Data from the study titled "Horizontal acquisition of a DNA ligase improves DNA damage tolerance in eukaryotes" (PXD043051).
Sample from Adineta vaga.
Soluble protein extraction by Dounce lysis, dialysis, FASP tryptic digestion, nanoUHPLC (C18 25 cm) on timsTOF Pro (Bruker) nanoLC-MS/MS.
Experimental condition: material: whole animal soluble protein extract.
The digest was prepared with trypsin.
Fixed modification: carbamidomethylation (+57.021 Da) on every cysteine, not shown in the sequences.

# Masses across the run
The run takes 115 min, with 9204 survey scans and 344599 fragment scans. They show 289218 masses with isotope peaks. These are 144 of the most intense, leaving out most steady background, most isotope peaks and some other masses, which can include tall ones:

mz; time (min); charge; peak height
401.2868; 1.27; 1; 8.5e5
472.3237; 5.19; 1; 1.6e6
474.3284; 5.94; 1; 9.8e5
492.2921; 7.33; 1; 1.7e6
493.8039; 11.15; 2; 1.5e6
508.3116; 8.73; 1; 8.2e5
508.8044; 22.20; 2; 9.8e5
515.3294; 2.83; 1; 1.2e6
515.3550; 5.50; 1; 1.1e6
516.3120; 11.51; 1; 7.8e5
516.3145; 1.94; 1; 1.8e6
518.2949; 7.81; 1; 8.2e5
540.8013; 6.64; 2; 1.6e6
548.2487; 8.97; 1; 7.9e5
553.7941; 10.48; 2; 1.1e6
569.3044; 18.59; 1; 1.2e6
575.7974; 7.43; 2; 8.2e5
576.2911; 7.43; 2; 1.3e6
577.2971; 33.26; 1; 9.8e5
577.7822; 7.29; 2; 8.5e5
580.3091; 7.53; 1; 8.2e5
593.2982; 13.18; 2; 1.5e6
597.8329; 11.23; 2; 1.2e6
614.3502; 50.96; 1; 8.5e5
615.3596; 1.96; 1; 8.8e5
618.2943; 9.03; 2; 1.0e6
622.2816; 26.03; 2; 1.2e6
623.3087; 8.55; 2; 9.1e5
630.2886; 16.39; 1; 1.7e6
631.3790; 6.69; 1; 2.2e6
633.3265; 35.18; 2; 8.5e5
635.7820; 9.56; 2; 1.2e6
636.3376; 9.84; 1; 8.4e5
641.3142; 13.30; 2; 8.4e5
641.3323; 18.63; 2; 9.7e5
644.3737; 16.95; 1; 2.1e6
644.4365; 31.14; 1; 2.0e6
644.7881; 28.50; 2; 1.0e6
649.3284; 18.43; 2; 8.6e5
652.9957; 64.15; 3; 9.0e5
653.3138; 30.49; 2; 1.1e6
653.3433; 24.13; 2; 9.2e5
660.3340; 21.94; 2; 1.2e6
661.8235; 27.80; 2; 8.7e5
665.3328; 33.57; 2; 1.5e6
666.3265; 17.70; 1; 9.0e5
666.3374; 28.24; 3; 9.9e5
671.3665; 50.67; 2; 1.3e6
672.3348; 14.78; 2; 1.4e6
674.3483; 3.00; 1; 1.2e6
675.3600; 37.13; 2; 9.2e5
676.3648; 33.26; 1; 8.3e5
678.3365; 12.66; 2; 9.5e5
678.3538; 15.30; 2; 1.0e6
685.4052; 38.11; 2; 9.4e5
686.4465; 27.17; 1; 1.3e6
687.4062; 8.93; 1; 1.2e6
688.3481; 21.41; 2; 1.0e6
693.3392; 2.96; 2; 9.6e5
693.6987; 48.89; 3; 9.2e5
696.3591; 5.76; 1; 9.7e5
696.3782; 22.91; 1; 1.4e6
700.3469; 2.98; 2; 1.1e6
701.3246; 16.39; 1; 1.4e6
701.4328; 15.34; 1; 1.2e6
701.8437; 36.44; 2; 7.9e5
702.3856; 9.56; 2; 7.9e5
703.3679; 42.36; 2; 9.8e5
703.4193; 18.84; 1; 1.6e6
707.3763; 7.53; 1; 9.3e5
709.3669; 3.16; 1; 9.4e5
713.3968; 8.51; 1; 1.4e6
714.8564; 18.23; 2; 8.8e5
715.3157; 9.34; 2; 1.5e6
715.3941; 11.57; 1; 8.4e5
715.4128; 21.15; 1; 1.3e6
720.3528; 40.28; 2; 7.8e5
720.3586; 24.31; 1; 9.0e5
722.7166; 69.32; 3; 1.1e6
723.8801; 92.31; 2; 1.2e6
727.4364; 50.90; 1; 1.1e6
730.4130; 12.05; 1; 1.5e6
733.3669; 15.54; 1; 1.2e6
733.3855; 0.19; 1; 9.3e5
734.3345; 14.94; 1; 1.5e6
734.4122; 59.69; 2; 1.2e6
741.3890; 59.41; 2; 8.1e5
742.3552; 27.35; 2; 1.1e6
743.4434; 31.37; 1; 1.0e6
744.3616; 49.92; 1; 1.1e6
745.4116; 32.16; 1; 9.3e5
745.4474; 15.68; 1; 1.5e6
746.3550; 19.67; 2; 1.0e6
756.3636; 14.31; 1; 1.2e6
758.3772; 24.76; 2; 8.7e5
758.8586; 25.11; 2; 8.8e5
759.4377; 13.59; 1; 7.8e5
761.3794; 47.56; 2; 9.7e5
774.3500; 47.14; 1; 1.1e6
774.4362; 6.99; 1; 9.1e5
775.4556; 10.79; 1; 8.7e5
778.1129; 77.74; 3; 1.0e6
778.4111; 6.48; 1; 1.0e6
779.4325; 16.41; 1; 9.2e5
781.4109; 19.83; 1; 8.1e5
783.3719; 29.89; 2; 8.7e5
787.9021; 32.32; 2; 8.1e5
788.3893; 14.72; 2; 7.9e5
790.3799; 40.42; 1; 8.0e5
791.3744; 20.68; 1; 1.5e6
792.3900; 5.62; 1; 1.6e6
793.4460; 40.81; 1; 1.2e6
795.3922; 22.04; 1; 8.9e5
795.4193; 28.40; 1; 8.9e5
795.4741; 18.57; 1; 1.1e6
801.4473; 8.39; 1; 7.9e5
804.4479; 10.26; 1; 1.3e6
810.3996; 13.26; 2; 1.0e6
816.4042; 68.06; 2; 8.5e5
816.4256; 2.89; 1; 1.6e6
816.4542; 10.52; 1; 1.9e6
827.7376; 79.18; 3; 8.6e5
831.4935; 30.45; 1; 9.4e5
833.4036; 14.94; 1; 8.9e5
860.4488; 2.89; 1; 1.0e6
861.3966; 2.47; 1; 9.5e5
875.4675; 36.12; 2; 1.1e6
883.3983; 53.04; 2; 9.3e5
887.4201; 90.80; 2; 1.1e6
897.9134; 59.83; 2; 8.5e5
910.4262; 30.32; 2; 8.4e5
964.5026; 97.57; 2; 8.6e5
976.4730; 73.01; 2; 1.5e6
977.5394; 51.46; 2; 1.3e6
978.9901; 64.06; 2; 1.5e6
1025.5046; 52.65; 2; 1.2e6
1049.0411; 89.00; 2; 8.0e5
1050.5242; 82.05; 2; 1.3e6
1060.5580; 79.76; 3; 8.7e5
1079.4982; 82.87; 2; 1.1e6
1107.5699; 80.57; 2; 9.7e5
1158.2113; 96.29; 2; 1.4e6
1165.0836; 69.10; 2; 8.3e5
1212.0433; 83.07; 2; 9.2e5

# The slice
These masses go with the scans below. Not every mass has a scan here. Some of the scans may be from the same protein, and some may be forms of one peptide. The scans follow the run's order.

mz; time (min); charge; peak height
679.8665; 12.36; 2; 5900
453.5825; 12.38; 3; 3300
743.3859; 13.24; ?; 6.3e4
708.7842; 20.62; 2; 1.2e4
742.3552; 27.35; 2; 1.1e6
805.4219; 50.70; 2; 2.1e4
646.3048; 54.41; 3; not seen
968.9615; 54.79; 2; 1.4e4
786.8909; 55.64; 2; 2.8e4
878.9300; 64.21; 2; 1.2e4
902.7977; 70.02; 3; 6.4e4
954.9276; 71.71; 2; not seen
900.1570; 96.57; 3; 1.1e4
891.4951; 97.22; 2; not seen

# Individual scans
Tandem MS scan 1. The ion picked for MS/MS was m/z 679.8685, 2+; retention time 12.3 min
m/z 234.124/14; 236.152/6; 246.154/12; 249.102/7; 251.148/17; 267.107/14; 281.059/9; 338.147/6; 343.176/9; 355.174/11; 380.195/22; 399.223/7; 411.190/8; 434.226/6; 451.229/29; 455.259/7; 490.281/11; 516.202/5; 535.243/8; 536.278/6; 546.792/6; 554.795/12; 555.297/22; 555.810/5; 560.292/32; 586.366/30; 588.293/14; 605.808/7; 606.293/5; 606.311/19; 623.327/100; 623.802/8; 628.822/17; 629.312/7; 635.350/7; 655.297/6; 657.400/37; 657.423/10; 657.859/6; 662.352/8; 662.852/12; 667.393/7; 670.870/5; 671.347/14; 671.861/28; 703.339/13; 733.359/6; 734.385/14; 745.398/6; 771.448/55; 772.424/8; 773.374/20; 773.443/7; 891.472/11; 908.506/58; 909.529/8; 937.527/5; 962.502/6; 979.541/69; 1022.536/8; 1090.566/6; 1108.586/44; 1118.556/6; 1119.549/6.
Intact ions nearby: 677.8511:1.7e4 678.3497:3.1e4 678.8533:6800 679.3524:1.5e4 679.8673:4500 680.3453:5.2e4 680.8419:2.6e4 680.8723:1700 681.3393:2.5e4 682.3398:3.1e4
Peak assignments:
246.154	y2
586.366	y5
657.400	y6
771.448	y7
908.506	y8
979.541	y9
490.281	y9^2
1108.586	y10
554.795	y10^2
623.327	y11^2
251.148	b2
380.195	b3
451.229	b4
588.293	b5
773.374	b7
343.176	y3-NH3
891.472	y8-NH3
962.502	y9-NH3
1090.566	y10-H2O
560.292	a5
670.870	precursor-H2O^2
671.347	precursor-NH3^2
267.107	int. HE
338.147	int. HEA
Best hit: LHEAHNALLNAR, probability 0.99
Source protein: Tetratricopeptide repeat protein 21A/21B fourth ARM domain-containing protein (IZO911_LOCUS29819, A0A814XZI7, Adineta steineri)

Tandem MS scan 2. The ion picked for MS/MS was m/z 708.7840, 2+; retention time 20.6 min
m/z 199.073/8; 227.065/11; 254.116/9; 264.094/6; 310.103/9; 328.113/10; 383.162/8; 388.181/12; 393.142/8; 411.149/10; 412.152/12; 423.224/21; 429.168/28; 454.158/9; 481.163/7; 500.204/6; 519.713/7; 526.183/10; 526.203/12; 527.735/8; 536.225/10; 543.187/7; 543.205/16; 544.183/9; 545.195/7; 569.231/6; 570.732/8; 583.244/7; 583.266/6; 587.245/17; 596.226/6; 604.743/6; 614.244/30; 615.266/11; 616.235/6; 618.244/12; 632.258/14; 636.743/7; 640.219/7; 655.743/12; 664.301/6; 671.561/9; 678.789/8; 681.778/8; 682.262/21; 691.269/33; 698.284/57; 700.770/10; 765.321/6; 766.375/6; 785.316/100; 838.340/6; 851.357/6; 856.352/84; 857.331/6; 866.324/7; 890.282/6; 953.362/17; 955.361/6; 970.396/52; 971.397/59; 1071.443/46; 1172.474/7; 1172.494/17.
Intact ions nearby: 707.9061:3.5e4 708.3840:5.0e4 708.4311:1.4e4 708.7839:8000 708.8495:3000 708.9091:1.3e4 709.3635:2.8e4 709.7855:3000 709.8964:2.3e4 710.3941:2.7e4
Peak assignments:
423.224	y3
698.284	y5
785.316	y6
856.352	y7
970.396	y8
1071.443	y9
536.225	y9^2
1172.494	y10
632.258	b6
838.340	y7-H2O
953.362	y8-NH3
227.065	b2-H2O
328.113	b3-H2O
543.205	b5-H2O
614.244	b6-H2O
388.181	int. TTNA
971.397	y8 isotope
Best hit: EDTTNASDCFEK, probability 0.99
Source protein: Tetratricopeptide repeat protein 21A/21B fourth ARM domain-containing protein (IZO911_LOCUS29819, A0A814XZI7, Adineta steineri)

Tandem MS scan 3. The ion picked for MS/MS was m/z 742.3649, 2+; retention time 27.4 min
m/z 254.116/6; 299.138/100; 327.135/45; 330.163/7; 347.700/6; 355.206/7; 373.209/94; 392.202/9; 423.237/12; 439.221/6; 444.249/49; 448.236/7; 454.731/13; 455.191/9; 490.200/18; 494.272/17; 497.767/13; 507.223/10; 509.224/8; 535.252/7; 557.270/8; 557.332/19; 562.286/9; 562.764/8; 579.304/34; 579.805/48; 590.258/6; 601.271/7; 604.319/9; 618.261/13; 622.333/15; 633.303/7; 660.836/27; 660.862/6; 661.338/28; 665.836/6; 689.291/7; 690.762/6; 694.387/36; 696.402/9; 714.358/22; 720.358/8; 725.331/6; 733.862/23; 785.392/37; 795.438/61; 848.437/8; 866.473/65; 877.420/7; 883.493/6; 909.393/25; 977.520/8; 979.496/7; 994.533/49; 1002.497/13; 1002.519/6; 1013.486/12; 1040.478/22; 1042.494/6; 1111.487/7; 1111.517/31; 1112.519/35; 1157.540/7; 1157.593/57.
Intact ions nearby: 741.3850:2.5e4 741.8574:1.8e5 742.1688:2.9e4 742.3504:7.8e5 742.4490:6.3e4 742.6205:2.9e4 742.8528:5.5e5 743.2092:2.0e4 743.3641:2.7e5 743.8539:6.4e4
Peak assignments:
373.209	y3
444.249	y4
557.332	y5
694.387	y6
347.700	y6^2
795.438	y7
866.473	y8
994.533	y9
497.767	y9^2
1157.593	y10
579.304	y10^2
660.836	y11^2
327.135	b2
490.200	b3
618.261	b4
689.291	b5
1040.478	b8
1111.517	b9
977.520	y9-NH3
909.393	b7-H2O
455.191	b7-H2O^2
299.138	a2
590.258	a4
733.862	precursor-NH3^2
423.237	int. ATHL
579.805	y10^2 isotope
661.338	y11^2 isotope
1112.519	b9 isotope
Best hit: YYYQATHLAPEK, probability 0.99
Source protein: Tetratricopeptide repeat protein 21A/21B fourth ARM domain-containing protein (IZO911_LOCUS29819, A0A814XZI7, Adineta steineri)

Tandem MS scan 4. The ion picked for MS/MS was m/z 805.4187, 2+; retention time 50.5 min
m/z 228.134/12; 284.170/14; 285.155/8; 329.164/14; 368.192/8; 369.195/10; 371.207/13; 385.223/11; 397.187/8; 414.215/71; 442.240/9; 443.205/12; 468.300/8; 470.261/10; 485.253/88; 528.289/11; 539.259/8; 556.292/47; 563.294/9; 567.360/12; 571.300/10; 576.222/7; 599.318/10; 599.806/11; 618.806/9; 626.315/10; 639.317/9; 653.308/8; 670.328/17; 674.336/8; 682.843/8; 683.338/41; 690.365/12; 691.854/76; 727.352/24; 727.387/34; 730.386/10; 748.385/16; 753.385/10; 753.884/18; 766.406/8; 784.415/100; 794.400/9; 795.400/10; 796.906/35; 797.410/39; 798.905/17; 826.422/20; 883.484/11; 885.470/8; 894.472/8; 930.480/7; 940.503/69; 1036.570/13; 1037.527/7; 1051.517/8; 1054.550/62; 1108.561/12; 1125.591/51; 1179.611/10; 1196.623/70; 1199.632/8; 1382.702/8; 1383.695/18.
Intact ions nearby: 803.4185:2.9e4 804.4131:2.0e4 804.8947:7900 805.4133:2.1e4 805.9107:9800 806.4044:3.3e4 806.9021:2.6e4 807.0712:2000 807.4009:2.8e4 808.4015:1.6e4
Peak assignments:
284.170	y2
468.300	y4
567.360	y5
727.387	y6
784.415	y7
883.484	y8
442.240	y8^2
940.503	y9
1054.550	y10
1125.591	y11
563.294	y11^2
1196.623	y12
1382.702	y13
691.854	y13^2
748.385	y14^2
228.134	b2
414.215	b3
485.253	b4
556.292	b5
670.328	b6
727.352	b7
826.422	b8
1037.527	y10-NH3
1108.561	y11-NH3
1179.611	y12-NH3
683.338	y13-NH3^2
397.187	b3-NH3
539.259	b5-NH3
653.308	b6-NH3
796.906	precursor-NH3^2
329.164	int. WAA
371.207	int. IWA
443.205	int. WAAN
797.410	precursor-NH3^2 isotope
Best hit: NIWAANGVGCVLAHK, probability 0.99
Source protein: Tetratricopeptide repeat protein 21A/21B fourth ARM domain-containing protein (IZO911_LOCUS29819, A0A814XZI7, Adineta steineri)

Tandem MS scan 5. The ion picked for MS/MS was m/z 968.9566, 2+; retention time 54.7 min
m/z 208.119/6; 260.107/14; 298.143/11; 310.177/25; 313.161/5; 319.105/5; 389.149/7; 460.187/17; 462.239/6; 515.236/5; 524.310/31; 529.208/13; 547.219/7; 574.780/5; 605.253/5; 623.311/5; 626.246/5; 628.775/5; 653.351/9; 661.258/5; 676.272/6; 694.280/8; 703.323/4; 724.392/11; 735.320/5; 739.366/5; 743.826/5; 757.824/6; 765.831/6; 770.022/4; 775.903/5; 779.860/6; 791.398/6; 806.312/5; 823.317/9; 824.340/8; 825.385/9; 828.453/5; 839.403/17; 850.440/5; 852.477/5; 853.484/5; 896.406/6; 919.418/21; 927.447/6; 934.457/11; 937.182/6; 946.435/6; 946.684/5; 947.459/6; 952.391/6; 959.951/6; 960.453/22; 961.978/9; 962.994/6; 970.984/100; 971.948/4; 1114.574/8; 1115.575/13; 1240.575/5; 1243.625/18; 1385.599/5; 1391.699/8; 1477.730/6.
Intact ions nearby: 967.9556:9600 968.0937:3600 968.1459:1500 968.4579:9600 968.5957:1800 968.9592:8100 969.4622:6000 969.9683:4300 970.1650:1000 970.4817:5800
Peak assignments:
310.177	y2
524.310	y4
653.351	y5
724.392	y6
852.477	y7
1114.574	y9
1243.625	y10
1477.730	y12
739.366	y12^2
839.403	y14^2
919.418	y15^2
260.107	b2
389.149	b3
460.187	b4
547.219	b5
694.280	b6
823.317	b7
757.824	b13^2
529.208	b5-H2O
676.272	b6-H2O
952.391	b8-H2O
959.951	precursor-H2O^2
960.453	precursor-NH3^2
462.239	int. FDKA
853.484	y7 isotope
Best hit: VCEASFEFDKAETLYK, probability 0.99
Source protein: Tetratricopeptide repeat protein 21A/21B fourth ARM domain-containing protein (IZO911_LOCUS29819, A0A814XZI7, Adineta steineri)

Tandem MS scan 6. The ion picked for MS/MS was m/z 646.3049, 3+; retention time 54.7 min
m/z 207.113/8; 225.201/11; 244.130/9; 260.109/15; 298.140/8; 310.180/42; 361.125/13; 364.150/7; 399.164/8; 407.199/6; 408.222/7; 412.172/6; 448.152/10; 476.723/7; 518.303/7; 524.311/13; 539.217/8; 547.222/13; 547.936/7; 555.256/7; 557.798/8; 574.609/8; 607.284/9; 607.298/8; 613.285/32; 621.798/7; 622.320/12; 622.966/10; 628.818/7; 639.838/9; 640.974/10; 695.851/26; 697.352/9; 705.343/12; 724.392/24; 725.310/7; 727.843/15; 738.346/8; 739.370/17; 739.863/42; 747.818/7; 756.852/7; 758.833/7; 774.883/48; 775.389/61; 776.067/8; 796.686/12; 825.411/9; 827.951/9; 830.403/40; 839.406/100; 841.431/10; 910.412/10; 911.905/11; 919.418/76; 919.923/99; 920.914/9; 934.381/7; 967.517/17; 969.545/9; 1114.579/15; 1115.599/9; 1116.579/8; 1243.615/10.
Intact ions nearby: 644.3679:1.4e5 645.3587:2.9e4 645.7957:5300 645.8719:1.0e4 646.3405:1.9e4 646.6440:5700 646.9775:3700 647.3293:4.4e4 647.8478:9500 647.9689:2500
The same neutral mass as scan 5, in a different charge state and at about the same time. Shared peaks include that scan's y2, y4, y6, y9, y10, y12^2, y14^2 and y15^2.
Peak assignments:
310.180	y2
524.311	y4
724.392	y6
967.517	y8
1114.579	y9
557.798	y9^2
1243.615	y10
622.320	y10^2
695.851	y11^2
739.370	y12^2
774.883	y13^2
839.406	y14^2
919.418	y15^2
613.285	y15^3
260.109	b2
547.222	b5
830.403	y14-H2O^2
910.412	y15-H2O^2
244.130	int. DK
364.150	int. SFE
448.152	int. CEAS
539.217	int. FEFD
775.389	y13^2 isotope
919.923	y15^2 isotope
Best hit: VCEASFEFDKAETLYK, probability 0.99
Source protein: Tetratricopeptide repeat protein 21A/21B fourth ARM domain-containing protein (IZO911_LOCUS29819, A0A814XZI7, Adineta steineri)

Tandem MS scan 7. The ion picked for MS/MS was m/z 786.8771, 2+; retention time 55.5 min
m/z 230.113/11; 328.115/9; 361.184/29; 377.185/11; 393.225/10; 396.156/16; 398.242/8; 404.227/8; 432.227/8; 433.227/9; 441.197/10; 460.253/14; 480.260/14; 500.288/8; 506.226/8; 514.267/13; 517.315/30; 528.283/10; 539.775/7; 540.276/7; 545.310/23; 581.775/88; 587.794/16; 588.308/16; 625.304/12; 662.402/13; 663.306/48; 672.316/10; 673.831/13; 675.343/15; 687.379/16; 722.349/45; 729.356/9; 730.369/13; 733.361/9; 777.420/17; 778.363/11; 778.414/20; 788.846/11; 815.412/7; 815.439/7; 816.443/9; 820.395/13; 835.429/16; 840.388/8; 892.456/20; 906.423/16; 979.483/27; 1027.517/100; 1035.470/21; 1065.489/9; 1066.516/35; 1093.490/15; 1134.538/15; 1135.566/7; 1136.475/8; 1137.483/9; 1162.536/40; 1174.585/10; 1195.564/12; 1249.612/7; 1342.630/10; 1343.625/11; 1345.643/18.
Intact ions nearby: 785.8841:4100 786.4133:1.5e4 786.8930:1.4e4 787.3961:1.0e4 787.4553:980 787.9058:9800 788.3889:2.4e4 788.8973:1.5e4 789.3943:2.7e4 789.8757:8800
Peak assignments:
480.260	y3
377.185	y6^2
840.388	y7
729.356	y12^2
733.361	b6
820.395	b7
1093.490	b10
1065.489	a10
778.363	precursor-NH3^2
Best hit: DRGQIYSASDWFK, probability 0.90
Source protein: Tetratricopeptide repeat protein 21A/21B fourth ARM domain-containing protein (IZO911_LOCUS29819, A0A814XZI7, Adineta steineri)

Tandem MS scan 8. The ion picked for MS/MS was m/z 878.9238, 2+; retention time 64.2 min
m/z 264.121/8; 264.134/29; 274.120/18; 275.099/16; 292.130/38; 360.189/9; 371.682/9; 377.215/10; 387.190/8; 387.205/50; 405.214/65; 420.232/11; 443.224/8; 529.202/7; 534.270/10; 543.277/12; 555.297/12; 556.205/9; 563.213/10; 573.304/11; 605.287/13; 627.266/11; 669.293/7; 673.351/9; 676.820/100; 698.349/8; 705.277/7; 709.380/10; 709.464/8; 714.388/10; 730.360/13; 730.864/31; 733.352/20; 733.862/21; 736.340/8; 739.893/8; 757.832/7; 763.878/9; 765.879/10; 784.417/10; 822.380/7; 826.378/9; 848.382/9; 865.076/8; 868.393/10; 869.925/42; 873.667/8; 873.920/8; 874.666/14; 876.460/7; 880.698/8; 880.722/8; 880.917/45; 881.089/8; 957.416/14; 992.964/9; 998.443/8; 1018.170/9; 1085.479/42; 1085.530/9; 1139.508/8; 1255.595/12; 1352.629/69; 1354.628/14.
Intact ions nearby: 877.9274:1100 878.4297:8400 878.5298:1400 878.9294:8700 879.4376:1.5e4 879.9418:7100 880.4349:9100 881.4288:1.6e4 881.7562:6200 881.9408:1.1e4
Peak assignments:
420.232	y3
534.270	y4
826.378	y6
957.416	y7
1085.479	y8
1255.595	y10
1352.629	y11
676.820	y11^2
292.130	b2
405.214	b3
573.304	b5
274.120	b2-H2O
275.099	b2-NH3
387.205	b3-H2O
555.297	b5-H2O
264.134	a2
377.215	a3
869.925	precursor-H2O^2
Best hit: QYIPAVQMYENCLK, probability 0.99
Source protein: Tetratricopeptide repeat protein 21A/21B fourth ARM domain-containing protein (IZO911_LOCUS29819, A0A814XZI7, Adineta steineri)

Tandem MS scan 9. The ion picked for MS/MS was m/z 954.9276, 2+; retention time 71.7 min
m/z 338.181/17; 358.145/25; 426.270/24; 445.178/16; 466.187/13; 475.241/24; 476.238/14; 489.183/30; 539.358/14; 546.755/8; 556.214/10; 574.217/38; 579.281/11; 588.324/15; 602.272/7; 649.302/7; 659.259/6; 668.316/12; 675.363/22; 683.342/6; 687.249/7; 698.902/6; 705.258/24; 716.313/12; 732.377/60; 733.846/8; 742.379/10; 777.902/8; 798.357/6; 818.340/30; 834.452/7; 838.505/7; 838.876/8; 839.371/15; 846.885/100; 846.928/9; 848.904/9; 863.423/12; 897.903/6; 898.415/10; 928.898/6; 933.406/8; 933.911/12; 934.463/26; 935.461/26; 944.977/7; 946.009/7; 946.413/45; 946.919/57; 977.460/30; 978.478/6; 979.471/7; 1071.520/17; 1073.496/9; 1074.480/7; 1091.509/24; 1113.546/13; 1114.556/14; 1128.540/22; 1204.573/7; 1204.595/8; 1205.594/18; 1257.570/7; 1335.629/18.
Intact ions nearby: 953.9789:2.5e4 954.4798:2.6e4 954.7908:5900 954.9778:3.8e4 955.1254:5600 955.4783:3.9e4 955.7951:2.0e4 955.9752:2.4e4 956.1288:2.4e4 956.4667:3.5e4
Peak assignments:
338.181	y2
475.241	y3
588.324	y4
675.363	y5
732.377	y6
863.423	y7
977.460	y8
1091.509	y9
1204.595	y10
1335.629	y11
668.316	y11^2
798.357	y13^2
846.885	y14^2
445.178	b4
574.217	b5
705.258	b6
818.340	b7
1073.496	y9-H2O
1074.480	y9-NH3
687.249	b6-H2O
946.413	precursor-NH3^2
358.145	int. PME
489.183	int. PMEM
716.313	int. PMEMLN
946.919	precursor-NH3^2 isotope
Best hit: DTPMEMLNNMGSLHYR, probability 0.99
Source protein: Tetratricopeptide repeat protein 21A/21B fourth ARM domain-containing protein (IZO911_LOCUS29819, A0A814XZI7, Adineta steineri)

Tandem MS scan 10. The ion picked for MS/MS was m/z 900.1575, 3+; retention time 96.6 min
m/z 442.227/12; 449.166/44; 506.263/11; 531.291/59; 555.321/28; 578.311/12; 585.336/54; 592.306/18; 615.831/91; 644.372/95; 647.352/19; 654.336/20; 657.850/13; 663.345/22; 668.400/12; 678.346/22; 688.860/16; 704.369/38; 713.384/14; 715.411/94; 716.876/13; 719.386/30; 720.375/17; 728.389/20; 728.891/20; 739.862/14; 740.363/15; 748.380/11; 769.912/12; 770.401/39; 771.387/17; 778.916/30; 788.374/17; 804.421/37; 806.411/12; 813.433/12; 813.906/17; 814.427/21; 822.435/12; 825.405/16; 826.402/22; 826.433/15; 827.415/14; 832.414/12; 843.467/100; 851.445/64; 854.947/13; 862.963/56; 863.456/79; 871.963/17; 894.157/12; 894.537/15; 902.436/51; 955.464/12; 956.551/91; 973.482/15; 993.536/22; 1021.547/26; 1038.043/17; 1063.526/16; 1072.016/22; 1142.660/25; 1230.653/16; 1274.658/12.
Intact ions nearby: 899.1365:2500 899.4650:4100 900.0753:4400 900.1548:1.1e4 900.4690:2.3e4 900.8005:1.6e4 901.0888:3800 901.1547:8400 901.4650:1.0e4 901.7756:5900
Peak assignments:
531.291	y4
644.372	y5
715.411	y6
442.227	b4
555.321	b5
668.400	b6
728.389	b13^2
778.916	b14^2
822.435	b15^2
871.963	b16^2
663.345	b12-NH3^2
719.386	b13-H2O^2
769.912	b14-H2O^2
770.401	b14-NH3^2
813.433	b15-H2O^2
813.906	b15-NH3^2
862.963	b16-H2O^2
863.456	b16-NH3^2
894.157	precursor-H2O^3
728.891	b13^2 isotope
Best hit: LAQEILKDENSTLTSVLKAIDQLR, probability 0.90
Source protein: Tetratricopeptide repeat protein 21A/21B fourth ARM domain-containing protein (IZO911_LOCUS29819, A0A814XZI7, Adineta steineri)

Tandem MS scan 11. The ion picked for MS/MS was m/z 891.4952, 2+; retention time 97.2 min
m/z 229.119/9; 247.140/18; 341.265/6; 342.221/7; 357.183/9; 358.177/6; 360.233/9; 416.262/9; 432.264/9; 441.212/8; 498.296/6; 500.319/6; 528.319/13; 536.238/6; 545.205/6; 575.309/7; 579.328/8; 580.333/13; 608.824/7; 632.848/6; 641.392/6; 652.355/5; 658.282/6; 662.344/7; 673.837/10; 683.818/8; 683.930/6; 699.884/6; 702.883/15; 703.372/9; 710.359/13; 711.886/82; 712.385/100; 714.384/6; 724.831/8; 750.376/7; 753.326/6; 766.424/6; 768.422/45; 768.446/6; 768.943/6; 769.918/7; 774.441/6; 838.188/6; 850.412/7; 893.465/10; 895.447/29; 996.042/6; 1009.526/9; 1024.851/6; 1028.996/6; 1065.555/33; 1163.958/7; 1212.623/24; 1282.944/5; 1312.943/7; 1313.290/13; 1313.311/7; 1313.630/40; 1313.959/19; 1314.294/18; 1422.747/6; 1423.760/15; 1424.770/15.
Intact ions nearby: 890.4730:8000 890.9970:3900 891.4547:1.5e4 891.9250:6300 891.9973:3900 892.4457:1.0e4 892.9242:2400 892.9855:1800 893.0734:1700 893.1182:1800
Peak assignments:
416.262	y3
579.328	y4
710.359	y5
895.447	y7
1065.555	y9
1212.623	y10
1422.747	y12
711.886	y12^2
768.422	y13^2
247.140	b2
360.233	b3
774.441	b7
703.372	y12-NH3^2
342.221	b3-H2O
528.319	int. PLFGL
712.385	y12^2 isotope
Best hit: FVLPLFGLGQMYLQR, probability 0.99
Source protein: Tetratricopeptide repeat protein 21A/21B fourth ARM domain-containing protein (IZO911_LOCUS29819, A0A814XZI7, Adineta steineri)

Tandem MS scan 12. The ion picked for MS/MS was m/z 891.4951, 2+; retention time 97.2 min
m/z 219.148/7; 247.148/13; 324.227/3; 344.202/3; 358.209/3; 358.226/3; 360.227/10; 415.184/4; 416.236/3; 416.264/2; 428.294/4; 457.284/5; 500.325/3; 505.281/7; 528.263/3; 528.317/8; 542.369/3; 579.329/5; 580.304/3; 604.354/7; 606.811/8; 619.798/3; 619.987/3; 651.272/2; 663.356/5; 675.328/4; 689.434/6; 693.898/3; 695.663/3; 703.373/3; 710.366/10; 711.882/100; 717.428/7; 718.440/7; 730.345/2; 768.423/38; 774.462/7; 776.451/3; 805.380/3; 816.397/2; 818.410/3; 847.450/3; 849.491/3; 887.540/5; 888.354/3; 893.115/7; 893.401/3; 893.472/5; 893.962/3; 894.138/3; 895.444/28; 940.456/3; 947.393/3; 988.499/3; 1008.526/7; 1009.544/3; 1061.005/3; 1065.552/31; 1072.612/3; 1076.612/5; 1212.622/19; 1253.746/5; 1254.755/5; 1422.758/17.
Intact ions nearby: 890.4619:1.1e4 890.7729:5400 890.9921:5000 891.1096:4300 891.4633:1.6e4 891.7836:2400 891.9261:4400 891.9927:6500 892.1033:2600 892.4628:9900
The same precursor as scan 11 and at about the same time. The peaks in common include that scan's y4, y5, y7, y9, y10, y12, y12^2 and y13^2.
Peak assignments:
416.264	y3
579.329	y4
710.366	y5
895.444	y7
1008.526	y8
1065.552	y9
1212.622	y10
606.811	y10^2
663.356	y11^2
1422.758	y12
711.882	y12^2
768.423	y13^2
247.148	b2
360.227	b3
457.284	b4
717.428	b6
774.462	b7
887.540	b8
1072.612	b10
703.373	y12-NH3^2
219.148	a2
689.434	a6
324.227	int. LPL
528.317	int. PLFGL
Best hit: FVLPLFGLGQMYLQR, probability 0.99
Source protein: Tetratricopeptide repeat protein 21A/21B fourth ARM domain-containing protein (IZO911_LOCUS29819, A0A814XZI7, Adineta steineri)

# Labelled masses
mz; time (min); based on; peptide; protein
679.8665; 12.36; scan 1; LHEAHNALLNAR; Tetratricopeptide repeat protein 21A/21B fourth ARM domain-containing protein (A0A814XZI7)
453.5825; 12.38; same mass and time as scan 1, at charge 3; LHEAHNALLNAR; Tetratricopeptide repeat protein 21A/21B fourth ARM domain-containing protein (A0A814XZI7)
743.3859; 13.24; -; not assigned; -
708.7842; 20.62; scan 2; EDTTNASDCFEK; Tetratricopeptide repeat protein 21A/21B fourth ARM domain-containing protein (A0A814XZI7)
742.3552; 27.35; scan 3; YYYQATHLAPEK; Tetratricopeptide repeat protein 21A/21B fourth ARM domain-containing protein (A0A814XZI7)
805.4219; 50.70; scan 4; NIWAANGVGCVLAHK; Tetratricopeptide repeat protein 21A/21B fourth ARM domain-containing protein (A0A814XZI7)
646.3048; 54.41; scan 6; VCEASFEFDKAETLYK; Tetratricopeptide repeat protein 21A/21B fourth ARM domain-containing protein (A0A814XZI7)
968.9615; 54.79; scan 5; VCEASFEFDKAETLYK; Tetratricopeptide repeat protein 21A/21B fourth ARM domain-containing protein (A0A814XZI7)
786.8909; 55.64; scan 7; DRGQIYSASDWFK; Tetratricopeptide repeat protein 21A/21B fourth ARM domain-containing protein (A0A814XZI7)
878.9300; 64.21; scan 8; QYIPAVQMYENCLK; Tetratricopeptide repeat protein 21A/21B fourth ARM domain-containing protein (A0A814XZI7)
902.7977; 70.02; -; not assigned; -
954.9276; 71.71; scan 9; DTPMEMLNNMGSLHYR; Tetratricopeptide repeat protein 21A/21B fourth ARM domain-containing protein (A0A814XZI7)
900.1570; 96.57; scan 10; LAQEILKDENSTLTSVLKAIDQLR; Tetratricopeptide repeat protein 21A/21B fourth ARM domain-containing protein (A0A814XZI7)
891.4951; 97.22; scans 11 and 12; FVLPLFGLGQMYLQR; Tetratricopeptide repeat protein 21A/21B fourth ARM domain-containing protein (A0A814XZI7)

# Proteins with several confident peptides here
- Scans 1, 2, 3, 4, 5, 6, 7, 8, 9, 10, 11 and 12: 10 peptides of Tetratricopeptide repeat protein 21A/21B fourth ARM domain-containing protein (IZO911_LOCUS29819, A0A814XZI7, Adineta steineri). These scans cover residues 339-377, 459-474, 517-532, 554-566, 657-671, 707-720, 744-755 and 775-798 of its 1158 residues.